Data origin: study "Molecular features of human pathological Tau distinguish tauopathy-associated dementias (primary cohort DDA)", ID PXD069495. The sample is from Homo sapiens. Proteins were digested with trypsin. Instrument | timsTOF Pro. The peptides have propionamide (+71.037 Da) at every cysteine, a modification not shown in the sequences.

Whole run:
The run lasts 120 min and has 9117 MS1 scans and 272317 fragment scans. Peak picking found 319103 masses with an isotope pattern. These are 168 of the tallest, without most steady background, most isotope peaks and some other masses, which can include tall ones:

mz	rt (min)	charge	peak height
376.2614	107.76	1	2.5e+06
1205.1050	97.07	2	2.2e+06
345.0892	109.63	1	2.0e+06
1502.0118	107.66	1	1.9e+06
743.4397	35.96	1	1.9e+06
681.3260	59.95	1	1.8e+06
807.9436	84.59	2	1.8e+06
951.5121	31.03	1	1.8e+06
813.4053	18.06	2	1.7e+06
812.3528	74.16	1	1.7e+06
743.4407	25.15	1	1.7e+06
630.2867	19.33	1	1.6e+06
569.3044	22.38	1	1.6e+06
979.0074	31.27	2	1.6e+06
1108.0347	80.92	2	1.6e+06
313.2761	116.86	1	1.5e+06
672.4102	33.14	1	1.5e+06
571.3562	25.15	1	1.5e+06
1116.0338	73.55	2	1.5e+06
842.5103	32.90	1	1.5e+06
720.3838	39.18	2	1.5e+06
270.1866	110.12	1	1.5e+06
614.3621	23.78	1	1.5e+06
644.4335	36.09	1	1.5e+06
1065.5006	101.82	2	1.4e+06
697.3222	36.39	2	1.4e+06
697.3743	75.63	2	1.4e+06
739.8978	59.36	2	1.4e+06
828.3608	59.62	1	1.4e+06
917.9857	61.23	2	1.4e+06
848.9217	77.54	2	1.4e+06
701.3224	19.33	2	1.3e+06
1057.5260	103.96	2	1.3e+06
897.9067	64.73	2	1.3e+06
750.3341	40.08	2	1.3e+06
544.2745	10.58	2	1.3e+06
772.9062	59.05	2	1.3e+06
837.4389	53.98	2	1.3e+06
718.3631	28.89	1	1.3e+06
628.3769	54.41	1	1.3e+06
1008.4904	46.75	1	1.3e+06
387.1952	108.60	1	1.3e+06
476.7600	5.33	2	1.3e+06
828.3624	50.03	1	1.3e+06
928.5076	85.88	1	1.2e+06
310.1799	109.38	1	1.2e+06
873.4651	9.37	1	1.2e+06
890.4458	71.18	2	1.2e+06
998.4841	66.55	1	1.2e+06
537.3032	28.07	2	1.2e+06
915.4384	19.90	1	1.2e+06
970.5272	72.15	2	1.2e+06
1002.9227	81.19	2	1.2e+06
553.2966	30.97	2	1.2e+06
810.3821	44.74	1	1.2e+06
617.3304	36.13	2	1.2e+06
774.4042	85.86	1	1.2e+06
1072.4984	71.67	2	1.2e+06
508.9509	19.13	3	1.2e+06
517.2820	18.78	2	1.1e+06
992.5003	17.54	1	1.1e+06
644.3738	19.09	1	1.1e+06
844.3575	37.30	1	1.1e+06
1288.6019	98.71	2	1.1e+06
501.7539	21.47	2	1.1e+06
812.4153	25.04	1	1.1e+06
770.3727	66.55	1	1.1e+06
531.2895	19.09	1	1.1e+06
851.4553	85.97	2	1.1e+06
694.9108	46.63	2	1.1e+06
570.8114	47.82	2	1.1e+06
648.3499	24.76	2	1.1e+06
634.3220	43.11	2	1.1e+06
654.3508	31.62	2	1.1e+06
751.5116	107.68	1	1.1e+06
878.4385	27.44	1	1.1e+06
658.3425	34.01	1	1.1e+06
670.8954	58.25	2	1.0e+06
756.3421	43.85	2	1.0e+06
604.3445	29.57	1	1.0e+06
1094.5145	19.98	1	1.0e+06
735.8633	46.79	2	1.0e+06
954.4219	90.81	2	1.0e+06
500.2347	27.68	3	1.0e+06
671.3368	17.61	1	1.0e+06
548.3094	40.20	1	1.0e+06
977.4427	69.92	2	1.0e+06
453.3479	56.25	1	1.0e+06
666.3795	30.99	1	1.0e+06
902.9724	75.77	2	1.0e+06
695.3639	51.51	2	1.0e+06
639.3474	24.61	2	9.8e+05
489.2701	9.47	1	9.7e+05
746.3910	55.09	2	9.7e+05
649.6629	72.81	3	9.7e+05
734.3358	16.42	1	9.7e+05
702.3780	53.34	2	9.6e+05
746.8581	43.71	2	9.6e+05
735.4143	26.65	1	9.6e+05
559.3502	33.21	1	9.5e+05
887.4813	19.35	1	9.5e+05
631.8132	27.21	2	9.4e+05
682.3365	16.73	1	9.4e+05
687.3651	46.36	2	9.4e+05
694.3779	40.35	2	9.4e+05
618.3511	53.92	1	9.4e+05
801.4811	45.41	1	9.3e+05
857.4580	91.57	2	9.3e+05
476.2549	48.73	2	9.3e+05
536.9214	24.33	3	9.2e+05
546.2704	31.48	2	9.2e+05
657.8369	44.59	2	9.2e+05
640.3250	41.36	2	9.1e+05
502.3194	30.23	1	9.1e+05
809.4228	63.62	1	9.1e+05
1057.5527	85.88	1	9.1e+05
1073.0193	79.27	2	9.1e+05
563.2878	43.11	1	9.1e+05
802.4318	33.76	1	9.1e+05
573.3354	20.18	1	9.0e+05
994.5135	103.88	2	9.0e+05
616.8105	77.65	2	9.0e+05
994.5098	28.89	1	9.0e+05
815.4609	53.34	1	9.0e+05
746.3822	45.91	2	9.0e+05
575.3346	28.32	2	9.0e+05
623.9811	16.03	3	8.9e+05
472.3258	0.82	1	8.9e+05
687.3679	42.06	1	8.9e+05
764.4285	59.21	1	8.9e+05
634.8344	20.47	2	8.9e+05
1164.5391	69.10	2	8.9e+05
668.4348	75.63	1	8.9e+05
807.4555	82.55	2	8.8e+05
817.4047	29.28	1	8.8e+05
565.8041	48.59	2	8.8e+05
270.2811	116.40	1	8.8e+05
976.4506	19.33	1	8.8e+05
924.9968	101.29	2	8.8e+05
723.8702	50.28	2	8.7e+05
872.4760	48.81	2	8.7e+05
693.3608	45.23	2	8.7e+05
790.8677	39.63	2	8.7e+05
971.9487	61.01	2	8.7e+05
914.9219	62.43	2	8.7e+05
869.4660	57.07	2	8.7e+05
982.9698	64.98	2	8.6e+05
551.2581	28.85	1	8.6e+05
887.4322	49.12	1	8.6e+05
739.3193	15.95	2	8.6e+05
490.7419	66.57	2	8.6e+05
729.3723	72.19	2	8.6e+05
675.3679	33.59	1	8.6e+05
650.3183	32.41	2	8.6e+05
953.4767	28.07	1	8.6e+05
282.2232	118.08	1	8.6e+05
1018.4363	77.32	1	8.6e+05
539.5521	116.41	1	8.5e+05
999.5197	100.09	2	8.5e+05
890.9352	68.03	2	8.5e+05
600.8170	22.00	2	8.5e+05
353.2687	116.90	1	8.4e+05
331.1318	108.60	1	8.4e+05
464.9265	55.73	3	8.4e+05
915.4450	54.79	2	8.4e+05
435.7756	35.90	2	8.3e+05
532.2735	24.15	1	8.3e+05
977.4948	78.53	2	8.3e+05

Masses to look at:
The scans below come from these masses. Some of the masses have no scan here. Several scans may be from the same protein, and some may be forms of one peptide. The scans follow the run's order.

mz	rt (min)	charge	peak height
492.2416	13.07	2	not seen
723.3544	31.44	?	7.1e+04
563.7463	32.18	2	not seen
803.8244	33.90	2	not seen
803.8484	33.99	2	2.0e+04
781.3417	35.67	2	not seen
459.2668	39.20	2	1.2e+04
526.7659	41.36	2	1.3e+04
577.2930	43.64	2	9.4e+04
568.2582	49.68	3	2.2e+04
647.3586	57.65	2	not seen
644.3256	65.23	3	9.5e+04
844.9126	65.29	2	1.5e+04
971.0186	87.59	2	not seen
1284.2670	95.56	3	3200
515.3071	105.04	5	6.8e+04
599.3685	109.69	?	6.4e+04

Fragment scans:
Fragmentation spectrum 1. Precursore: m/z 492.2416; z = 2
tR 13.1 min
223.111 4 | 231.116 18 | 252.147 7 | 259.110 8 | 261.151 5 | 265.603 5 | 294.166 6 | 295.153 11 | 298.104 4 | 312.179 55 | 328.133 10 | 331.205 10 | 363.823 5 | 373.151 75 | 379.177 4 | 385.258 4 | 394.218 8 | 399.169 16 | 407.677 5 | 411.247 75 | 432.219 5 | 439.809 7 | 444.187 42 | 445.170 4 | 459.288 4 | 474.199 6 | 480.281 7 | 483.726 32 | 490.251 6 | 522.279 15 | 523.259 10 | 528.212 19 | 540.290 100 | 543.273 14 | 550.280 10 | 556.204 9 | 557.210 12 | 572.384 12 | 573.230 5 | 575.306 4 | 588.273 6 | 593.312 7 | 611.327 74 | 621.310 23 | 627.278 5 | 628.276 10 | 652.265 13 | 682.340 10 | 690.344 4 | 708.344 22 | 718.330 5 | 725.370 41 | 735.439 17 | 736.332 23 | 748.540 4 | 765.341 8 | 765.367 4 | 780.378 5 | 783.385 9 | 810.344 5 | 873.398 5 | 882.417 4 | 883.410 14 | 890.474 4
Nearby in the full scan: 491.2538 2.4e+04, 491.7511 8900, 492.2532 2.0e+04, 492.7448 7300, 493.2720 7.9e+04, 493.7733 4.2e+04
Fragment annotation:
312.179 y2 +HR
411.247 y3 +V
540.290 y4 +E
611.327 y5 +A
725.370 y6 +N
259.110 b2 +(-18.01)-EF
373.151 b3 +N
444.187 b4 +A
573.230 b5 +E
294.166 y2-H2O
295.153 y2-NH3
394.218 y3-NH3
522.279 y4-H2O
523.259 y4-NH3
593.312 y5-H2O
708.344 y6-NH3
556.204 b5-NH3
231.116 a2
483.726 precursor-NH3 2+
Peptide matches:
  (-18.01)-EFNAEVHR (likely)

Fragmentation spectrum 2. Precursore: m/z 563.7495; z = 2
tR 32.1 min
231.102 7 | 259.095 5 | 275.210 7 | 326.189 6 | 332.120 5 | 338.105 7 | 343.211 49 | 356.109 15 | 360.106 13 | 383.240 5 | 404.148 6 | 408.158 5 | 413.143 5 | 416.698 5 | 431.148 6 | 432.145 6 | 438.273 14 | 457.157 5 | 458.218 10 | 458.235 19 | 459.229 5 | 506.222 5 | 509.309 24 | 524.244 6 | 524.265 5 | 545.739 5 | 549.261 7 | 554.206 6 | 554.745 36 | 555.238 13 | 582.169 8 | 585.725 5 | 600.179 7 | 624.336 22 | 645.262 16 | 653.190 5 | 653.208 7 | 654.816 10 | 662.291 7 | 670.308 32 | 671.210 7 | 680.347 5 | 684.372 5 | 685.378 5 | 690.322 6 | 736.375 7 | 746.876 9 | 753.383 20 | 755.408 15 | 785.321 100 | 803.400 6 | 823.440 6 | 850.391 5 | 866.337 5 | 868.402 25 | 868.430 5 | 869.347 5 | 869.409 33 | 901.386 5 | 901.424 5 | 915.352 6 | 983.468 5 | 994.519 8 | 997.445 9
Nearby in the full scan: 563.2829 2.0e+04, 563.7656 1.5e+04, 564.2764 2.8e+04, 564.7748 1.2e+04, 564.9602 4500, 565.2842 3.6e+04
Fragment annotation:
275.210 y2 +KK
438.273 y3 +Y
509.309 y4 +A
624.336 y5 +D
753.383 y6 +E
868.402 y7 +D
997.445 y8 +E
259.095 b2 +EE
850.391 y7-H2O
356.109 b3-H2O
600.179 b5-H2O
671.210 b6-H2O
231.102 a2
554.745 precursor-H2O 2+
555.238 precursor-NH3 2+
360.106 int(DED)
Peptide matches:
  EEDEDAYKK (confident)

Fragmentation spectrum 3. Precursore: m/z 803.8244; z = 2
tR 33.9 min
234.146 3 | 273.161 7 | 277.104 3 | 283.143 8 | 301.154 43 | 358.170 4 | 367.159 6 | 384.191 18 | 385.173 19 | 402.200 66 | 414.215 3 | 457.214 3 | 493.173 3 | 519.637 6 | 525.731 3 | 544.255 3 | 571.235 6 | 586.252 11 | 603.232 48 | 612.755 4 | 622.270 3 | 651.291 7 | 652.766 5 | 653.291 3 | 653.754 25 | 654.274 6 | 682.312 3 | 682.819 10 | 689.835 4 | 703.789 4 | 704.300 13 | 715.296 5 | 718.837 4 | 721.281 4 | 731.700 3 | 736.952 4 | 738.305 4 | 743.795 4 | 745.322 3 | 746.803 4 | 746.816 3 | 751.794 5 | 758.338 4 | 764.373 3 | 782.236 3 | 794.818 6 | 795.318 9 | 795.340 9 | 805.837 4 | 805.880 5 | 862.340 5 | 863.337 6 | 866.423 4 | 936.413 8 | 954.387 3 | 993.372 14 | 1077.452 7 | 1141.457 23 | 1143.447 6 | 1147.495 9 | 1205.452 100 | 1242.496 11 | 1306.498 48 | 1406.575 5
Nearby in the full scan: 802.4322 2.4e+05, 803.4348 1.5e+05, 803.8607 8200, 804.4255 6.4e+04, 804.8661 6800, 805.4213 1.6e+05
Fragment annotation:
457.214 y3 +M(+15.99)YK
586.252 y4 +E
715.296 y5 +E
862.340 y6 +M(+15.99)
993.372 y7 +M
1205.452 y9 +PD
603.232 y9 2+
1306.498 y10 +T
653.754 y10 2+
746.803 y12 2+ +SV
301.154 b3 +NSV
402.200 b4 +T
745.322 b7 +PDM
1141.457 y9-CH4SO
571.235 y9-CH4SO 2+
1242.496 y10-CH4SO
738.305 y12-NH3 2+
283.143 b3-H2O
384.191 b4-H2O
385.173 b4-NH3
794.818 precursor-H2O 2+
795.318 precursor-NH3 2+
Peptide matches:
  NSVTPDMM(+15.99)EEM(+15.99)YK (confident)

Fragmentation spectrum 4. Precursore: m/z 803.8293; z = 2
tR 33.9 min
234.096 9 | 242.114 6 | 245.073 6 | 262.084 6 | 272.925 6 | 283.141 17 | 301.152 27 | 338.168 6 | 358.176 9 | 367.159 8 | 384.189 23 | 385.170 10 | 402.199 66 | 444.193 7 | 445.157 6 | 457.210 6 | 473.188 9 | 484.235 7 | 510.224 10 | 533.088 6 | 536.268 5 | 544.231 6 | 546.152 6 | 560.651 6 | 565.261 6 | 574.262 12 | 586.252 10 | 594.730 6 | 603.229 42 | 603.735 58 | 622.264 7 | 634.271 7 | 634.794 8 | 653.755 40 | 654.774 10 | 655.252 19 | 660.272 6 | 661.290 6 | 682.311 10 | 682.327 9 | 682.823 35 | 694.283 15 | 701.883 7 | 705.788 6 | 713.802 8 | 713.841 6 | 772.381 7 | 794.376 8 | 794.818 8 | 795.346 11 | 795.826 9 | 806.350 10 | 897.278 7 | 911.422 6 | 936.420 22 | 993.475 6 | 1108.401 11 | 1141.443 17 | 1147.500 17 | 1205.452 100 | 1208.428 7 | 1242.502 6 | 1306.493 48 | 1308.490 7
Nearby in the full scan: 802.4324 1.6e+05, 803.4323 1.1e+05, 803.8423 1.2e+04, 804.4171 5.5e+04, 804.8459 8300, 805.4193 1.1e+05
Fragment annotation:
457.210 y3 +M(+15.99)YK
586.252 y4 +E
1108.401 y8
1205.452 y9 +P
603.229 y9 2+
1306.493 y10 +T
653.755 y10 2+
301.152 b3 +NSV
402.199 b4 +T
1242.502 y10-CH4SO
694.283 y11-H2O 2+
283.141 b3-H2O
384.189 b4-H2O
385.170 b4-NH3
794.818 precursor-H2O 2+
603.735 y9 2+ M+1
Peptide matches:
  NSVTPDM(+15.99)MEEM(+15.99)YK (possible)
  NSVTPDMM(+15.99)EEM(+15.99)YK (possible)

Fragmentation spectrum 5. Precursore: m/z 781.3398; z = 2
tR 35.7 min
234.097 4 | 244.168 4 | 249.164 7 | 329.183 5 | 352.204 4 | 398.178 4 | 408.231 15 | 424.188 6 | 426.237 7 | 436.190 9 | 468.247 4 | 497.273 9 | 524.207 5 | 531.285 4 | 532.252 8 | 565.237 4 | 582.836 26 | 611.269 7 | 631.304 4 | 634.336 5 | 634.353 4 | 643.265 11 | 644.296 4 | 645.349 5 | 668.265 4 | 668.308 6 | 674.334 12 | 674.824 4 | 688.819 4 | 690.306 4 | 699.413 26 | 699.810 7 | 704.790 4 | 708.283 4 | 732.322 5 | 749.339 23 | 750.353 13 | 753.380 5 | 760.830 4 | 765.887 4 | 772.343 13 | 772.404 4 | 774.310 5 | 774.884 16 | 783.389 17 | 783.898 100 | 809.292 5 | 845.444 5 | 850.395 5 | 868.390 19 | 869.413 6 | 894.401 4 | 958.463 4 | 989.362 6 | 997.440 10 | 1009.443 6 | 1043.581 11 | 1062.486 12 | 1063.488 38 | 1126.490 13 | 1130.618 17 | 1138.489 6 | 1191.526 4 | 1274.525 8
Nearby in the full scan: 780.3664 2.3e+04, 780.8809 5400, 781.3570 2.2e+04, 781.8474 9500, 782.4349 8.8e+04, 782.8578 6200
Fragment annotation: nothing assigned
Peptide matches: unidentified

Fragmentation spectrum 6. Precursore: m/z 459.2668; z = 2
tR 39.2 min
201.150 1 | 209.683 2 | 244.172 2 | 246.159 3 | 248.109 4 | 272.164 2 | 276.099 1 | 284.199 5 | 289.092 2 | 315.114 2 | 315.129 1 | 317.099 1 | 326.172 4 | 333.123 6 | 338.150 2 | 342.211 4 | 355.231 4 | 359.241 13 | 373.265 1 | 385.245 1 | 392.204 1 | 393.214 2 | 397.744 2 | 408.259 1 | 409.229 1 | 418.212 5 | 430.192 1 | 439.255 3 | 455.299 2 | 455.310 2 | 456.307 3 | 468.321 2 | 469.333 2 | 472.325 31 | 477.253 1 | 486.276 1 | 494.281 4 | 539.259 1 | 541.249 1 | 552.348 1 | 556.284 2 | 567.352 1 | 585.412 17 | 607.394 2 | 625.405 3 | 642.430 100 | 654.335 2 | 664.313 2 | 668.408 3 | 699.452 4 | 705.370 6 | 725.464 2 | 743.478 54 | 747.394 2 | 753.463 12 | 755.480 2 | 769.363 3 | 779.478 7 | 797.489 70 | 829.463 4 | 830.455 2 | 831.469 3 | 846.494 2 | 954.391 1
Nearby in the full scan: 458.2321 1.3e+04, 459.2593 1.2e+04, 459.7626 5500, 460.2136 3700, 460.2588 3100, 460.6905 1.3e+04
Fragment annotation:
246.159 y2 +AR
359.241 y3 +L
472.325 y4 +L
585.412 y5 +L
642.430 y6 +G
743.478 y7 +T
276.099 b2 +CT
333.123 b3 +G
342.211 y3-NH3
455.299 y4-NH3
625.405 y6-NH3
725.464 y7-H2O
315.114 b3-H2O
248.109 a2
284.199 int(GLL)
385.245 int(TGLL)
Peptide matches:
  CTGLLLAR (confident)

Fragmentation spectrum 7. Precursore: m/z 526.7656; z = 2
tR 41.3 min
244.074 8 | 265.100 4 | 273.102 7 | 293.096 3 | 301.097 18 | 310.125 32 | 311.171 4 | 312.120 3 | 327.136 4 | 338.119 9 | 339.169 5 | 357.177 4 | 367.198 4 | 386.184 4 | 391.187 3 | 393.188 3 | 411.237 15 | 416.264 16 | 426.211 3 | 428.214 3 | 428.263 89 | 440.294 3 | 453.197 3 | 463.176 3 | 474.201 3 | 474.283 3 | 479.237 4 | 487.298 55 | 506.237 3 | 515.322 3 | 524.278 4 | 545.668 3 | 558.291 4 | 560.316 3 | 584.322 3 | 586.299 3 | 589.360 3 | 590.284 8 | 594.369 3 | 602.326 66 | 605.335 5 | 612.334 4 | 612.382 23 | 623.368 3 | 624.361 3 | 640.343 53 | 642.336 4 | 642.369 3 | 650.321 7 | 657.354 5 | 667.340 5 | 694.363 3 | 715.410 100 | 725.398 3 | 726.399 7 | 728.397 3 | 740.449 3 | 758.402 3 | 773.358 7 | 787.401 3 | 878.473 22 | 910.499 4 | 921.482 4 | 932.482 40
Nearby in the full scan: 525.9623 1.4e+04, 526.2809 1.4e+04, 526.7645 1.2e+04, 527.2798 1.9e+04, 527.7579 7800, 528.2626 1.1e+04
Fragment annotation:
416.264 y4
487.298 y5 +A
602.326 y6 +D
715.410 y7 +L
878.473 y8 +Y
338.119 b2 +CY
584.322 y6-H2O
310.125 a2
357.177 int(LDAG)
Peptide matches:
  CYLDAGLAR (confident)

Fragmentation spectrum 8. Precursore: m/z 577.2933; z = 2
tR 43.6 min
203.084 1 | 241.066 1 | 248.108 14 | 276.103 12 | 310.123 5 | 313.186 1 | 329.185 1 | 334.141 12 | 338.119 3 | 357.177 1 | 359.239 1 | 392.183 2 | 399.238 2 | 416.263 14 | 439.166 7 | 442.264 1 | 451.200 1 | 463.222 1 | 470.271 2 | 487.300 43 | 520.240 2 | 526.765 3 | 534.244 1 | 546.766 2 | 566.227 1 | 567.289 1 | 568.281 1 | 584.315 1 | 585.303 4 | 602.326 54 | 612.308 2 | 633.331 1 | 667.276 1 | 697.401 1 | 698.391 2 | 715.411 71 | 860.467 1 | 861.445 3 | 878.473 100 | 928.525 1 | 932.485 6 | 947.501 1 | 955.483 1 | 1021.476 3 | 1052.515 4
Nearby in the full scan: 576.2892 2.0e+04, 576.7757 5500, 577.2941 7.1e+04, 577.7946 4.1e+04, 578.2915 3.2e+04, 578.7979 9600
Relative to scan 7, the neutral mass is about 101.06 Da heavier. Recurring here: that scan's y4, y5, y6, y7 and y8. Shifted by that mass: scan 7's b2 to 439.166 (b3 here).
Fragment annotation:
359.239 y3 +LAR
416.263 y4 +G
487.300 y5 +A
602.326 y6 +D
715.411 y7 +L
878.473 y8 +Y
1052.515 y9 +C
526.765 y9 2+
276.103 b2 +TC
439.166 b3 +Y
667.276 b5 +LD
399.238 y4-NH3
470.271 y5-NH3
584.315 y6-H2O
585.303 y6-NH3
697.401 y7-H2O
698.391 y7-NH3
860.467 y8-H2O
861.445 y8-NH3
534.244 b4-H2O
248.108 a2
568.281 precursor-H2O 2+
310.123 int(CY-CO)
313.186 int(AGLA)
338.119 int(CY)
357.177 int(LDAG)
392.183 int(YLD)
451.200 int(CYL)
463.222 int(YLDA)
566.227 int(CYLD)
Peptide matches:
  TCYLDAGLAR (confident)

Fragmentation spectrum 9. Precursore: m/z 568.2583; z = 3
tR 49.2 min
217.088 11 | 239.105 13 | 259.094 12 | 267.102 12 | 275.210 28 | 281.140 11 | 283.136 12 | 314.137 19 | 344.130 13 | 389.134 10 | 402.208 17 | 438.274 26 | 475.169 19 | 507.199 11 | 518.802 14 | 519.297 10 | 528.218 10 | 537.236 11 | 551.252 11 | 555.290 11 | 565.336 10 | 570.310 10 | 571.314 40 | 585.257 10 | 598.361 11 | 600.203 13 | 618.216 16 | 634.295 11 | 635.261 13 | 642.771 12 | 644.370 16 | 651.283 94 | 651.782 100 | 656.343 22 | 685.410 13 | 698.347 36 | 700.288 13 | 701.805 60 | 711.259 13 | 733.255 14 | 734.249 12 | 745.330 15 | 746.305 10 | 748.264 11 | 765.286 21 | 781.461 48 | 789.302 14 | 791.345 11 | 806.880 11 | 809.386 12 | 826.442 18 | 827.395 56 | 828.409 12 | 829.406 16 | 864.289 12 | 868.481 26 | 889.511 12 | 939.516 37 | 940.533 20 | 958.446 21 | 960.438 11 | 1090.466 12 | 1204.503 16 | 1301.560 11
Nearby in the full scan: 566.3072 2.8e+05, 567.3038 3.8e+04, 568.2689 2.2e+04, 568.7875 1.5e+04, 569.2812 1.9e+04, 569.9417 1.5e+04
Relative to scan 3, this peptide measures about 96.12 Da heavier. Shared peaks include scan 3's b7. Moved by the same mass, divided by the ion's charge: scan 3's y6 to 958.446 (y7 here), y9 to 1301.560 (y10 here), y9 2+ to 651.283 (y10 2+ here), y10 2+ to 701.805 (y11 2+ here).
Fragment annotation:
275.210 y2 +KK
438.274 y3 +Y
698.347 y5 +EM
827.395 y6 +E
958.446 y7 +M
1204.503 y9 +DM
1301.560 y10 +P
651.283 y10 2+
701.805 y11 2+ +T
745.330 b7
809.386 y6-H2O
642.771 y10-NH3 2+
283.136 b3-H2O
314.137 int(TPD)
344.130 int(PDM)
475.169 int(PDMM)
733.255 int(PDMMEE)
651.782 y10 2+ M+1
Peptide matches:
  NSVTPDMMEEMYKK (confident)

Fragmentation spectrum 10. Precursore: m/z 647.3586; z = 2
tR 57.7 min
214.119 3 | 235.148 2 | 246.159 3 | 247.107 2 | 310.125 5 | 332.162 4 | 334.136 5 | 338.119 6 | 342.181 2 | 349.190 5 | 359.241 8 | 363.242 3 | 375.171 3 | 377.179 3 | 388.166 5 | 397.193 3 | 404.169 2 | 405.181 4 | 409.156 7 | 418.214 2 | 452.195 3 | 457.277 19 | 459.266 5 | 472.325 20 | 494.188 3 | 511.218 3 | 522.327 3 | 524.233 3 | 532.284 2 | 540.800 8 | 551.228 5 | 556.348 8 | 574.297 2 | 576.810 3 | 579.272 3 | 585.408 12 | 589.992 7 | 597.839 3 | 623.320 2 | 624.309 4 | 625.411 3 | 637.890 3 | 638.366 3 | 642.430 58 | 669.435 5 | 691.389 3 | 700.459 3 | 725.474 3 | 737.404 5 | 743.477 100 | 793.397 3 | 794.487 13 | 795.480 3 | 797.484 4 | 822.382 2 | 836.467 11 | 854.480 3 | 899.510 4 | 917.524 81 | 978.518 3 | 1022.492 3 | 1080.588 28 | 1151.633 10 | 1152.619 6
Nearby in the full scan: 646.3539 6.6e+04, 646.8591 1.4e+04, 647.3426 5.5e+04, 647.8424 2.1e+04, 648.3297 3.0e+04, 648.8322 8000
Compared with scan 6, the neutral mass is about 376.18 Da heavier. Recurring here: scan 6's y2, y3, y4, y5, y6 and y7.
Fragment annotation:
246.159 y2 +AR
359.241 y3 +L
472.325 y4 +L
585.408 y5 +L
642.430 y6 +G
743.477 y7 +T
917.524 y8 +C
459.266 y8 2+
1080.588 y9 +Y
540.800 y9 2+
1151.633 y10 +A
214.119 b3 +AAA
377.179 b4 +Y
551.228 b5 +C
822.382 b8 +TGL
725.474 y7-H2O
899.510 y8-H2O
532.284 y9-NH3 2+
349.190 a4
310.125 int(YC-CO)
338.119 int(YC)
409.156 int(AYC)
Peptide matches:
  AAAYCTGLLLAR (confident)

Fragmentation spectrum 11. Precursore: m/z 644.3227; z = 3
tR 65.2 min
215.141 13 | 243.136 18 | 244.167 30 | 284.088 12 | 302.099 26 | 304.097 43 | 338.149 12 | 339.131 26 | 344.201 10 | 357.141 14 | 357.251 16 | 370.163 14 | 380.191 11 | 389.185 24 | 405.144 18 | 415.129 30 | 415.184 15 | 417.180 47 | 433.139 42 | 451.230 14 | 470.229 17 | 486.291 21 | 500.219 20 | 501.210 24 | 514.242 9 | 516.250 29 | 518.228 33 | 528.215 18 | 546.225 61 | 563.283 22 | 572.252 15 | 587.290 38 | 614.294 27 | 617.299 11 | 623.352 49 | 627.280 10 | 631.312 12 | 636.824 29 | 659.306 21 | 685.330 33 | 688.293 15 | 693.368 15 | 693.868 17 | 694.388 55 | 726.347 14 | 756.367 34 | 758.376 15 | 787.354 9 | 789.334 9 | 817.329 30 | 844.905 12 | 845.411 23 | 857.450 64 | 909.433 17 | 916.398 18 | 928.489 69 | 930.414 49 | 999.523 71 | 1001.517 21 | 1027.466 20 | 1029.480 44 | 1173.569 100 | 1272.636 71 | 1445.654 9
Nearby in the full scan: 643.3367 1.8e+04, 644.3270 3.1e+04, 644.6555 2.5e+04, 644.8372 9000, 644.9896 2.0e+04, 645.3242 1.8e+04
Fragment annotation:
244.167 y2 +PK
357.251 y3 +L
486.291 y4 +E
623.352 y5 +H
694.388 y6 +A
857.450 y7 +Y
928.489 y8 +A
999.523 y9 +A
1173.569 y10 +C
587.290 y10 2+
1272.636 y11 +V
636.824 y11 2+
693.368 y12 2+ +I
844.905 y15 2+ +GDM
909.433 y16 2+ +E
243.136 b2 +IE
415.184 b4 +GD
546.225 b5 +M
659.306 b6 +I
758.376 b7 +V
1445.654 b13
528.215 b5-H2O
215.141 a2
518.228 a5
631.312 a6
284.088 int(EGD-H2O)
302.099 int(EGD)
304.097 int(GDM)
338.149 int(AHE)
344.201 int(MIV)
380.191 int(HEL)
417.180 int(GDMI)
433.139 int(EGDM)
451.230 int(AHEL)
501.210 int(YAHE)
693.868 y12 2+ M+1
845.411 y15 2+ M+1
Peptide matches:
  IEGDMIVCAAYAHELPK (confident)

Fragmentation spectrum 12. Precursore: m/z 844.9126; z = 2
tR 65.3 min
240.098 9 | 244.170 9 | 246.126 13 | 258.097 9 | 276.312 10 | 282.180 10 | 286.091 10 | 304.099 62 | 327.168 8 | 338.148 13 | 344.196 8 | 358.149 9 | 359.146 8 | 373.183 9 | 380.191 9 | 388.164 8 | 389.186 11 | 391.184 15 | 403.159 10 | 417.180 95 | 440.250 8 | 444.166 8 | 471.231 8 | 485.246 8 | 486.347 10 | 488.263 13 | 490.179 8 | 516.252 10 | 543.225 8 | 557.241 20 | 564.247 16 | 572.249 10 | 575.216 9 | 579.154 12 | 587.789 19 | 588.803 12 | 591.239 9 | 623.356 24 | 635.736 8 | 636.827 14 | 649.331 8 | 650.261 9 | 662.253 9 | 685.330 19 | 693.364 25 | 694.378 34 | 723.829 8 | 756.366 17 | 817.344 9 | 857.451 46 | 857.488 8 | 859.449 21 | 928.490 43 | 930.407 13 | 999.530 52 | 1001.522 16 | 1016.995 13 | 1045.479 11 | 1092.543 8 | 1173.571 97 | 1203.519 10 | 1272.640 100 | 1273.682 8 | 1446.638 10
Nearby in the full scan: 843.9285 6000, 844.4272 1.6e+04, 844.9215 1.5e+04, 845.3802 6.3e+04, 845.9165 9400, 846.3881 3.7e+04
Against scan 11, this peptide measures about 242.14 Da lighter. Shared peaks include scan 11's y6, y7, y8, y9, y10, y11, y11 2+ and y12 2+. Moved by the same mass: scan 11's b6 to 417.180 (b4 here), b7 to 516.252 (b5 here), b13 to 1203.519 (b11 here).
Fragment annotation:
244.170 y2 +PK
623.356 y5 +HEL
694.378 y6 +A
857.451 y7 +Y
928.490 y8 +A
999.530 y9 +A
1173.571 y10 +C
1272.640 y11 +V
636.827 y11 2+
693.364 y12 2+ +I
304.099 b3 +GDM
417.180 b4 +I
516.252 b5 +V
1203.519 b11
286.091 b3-H2O
389.186 a4
338.148 int(AHE)
380.191 int(HEL)
Peptide matches:
  GDMIVCAAYAHELPK (confident)

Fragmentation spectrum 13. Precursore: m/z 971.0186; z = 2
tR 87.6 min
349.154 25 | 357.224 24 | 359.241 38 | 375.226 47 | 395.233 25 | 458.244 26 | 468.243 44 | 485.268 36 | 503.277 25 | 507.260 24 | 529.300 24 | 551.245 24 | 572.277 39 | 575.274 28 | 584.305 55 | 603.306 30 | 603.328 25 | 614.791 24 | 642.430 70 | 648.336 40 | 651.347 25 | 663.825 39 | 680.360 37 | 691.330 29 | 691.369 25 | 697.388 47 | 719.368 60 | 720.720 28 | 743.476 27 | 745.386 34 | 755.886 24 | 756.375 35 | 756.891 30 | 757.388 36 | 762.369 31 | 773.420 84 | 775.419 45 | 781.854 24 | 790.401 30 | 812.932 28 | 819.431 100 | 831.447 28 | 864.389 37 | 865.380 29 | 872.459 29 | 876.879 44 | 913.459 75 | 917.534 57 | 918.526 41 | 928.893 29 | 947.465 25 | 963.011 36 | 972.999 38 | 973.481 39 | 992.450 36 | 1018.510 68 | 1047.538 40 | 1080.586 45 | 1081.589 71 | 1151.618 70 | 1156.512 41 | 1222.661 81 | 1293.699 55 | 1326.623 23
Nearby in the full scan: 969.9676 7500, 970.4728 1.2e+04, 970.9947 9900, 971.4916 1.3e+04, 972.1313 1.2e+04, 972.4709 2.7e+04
Against scan 10, the neutral mass is about 647.32 Da heavier. The peaks in common include that scan's y3, y6, y7, y8, y9 and y10.
Fragment annotation:
359.241 y3 +LAR
642.430 y6 +GLL
743.476 y7 +T
917.534 y8 +C
1080.586 y9 +Y
1151.618 y10 +A
1222.661 y11 +A
1293.699 y12 +A
485.268 b5
648.336 b6 +Y
719.368 b7 +A
790.401 b8 +A
603.328 y11-NH3 2+
468.243 b5-NH3
Peptide matches:
  VGLTNYAAAYCTGLLLAR (confident)

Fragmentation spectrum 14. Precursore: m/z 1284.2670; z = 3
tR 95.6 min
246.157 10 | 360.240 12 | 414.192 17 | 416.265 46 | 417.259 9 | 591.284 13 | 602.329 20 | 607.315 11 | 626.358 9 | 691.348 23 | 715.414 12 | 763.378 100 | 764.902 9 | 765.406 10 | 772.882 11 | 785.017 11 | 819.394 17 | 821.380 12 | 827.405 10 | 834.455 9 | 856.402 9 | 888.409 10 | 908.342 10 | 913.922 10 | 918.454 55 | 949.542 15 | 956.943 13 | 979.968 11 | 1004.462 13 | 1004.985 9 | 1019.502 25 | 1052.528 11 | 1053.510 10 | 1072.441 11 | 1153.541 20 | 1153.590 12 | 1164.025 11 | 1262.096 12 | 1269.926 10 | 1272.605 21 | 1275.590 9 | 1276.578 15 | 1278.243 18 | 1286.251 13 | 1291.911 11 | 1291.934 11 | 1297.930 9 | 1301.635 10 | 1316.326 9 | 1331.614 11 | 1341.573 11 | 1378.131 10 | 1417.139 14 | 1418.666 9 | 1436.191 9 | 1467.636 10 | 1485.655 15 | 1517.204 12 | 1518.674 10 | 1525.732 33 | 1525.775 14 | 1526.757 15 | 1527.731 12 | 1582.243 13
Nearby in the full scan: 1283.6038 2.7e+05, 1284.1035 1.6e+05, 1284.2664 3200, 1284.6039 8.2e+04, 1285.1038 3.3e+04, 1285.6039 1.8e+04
Relative to scan 8, the neutral mass is about 2697.21 Da heavier. Shared peaks include that scan's y4, y6, y7 and y9.
Fragment annotation:
246.157 y2 +AR
416.265 y4 +GL
602.329 y6 +DA
715.414 y7 +L
1052.528 y9 +CY
1153.590 y10 +T
1525.732 y14
763.378 y14 2+
827.405 y15 2+ +Q
591.284 b5
819.394 b7 +VE
918.454 b8 +V
1019.502 b9 +T
1004.985 y19-NH3 2+
1278.243 precursor-H2O 3+
Peptide matches:
  IYEGQVEVTGDEYNVESIDGQPGAFTCYLDAGLAR (probable)

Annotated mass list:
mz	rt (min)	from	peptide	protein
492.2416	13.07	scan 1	(-18.01)-EFNAEVHR (uncertain)	RPL5, if the peptide is right
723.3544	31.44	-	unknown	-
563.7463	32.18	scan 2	EEDEDAYKK	RPL5
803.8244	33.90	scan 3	NSVTPDMM(+15.99)EEM(+15.99)YK	RPL5
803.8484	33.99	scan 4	NSVTPDM(+15.99)MEEM(+15.99)YK (site uncertain)	RPL5
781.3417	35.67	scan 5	unknown	-
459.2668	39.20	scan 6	CTGLLLAR	RPL5
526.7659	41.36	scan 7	CYLDAGLAR	RPL5
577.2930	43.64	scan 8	TCYLDAGLAR	RPL5
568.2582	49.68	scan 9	NSVTPDMMEEMYKK	RPL5
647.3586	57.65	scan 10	AAAYCTGLLLAR	RPL5
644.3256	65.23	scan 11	IEGDMIVCAAYAHELPK	RPL5
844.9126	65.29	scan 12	GDMIVCAAYAHELPK	RPL5
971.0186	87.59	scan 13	VGLTNYAAAYCTGLLLAR	RPL5
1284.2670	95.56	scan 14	IYEGQVEVTGDEYNVESIDGQPGAFTCYLDAGLAR	RPL5
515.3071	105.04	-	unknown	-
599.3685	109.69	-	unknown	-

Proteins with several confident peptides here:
- Scans 2, 3, 4, 6, 7, 8, 9, 10, 11, 12, 13 and 14: 11 peptides of Large ribosomal subunit protein uL18 (RPL5, P46777). These scans cover residues 69-85, 90-107, 118-152, 213-221 and 229-242 of its 297 residues. Scan 1 may belong here too.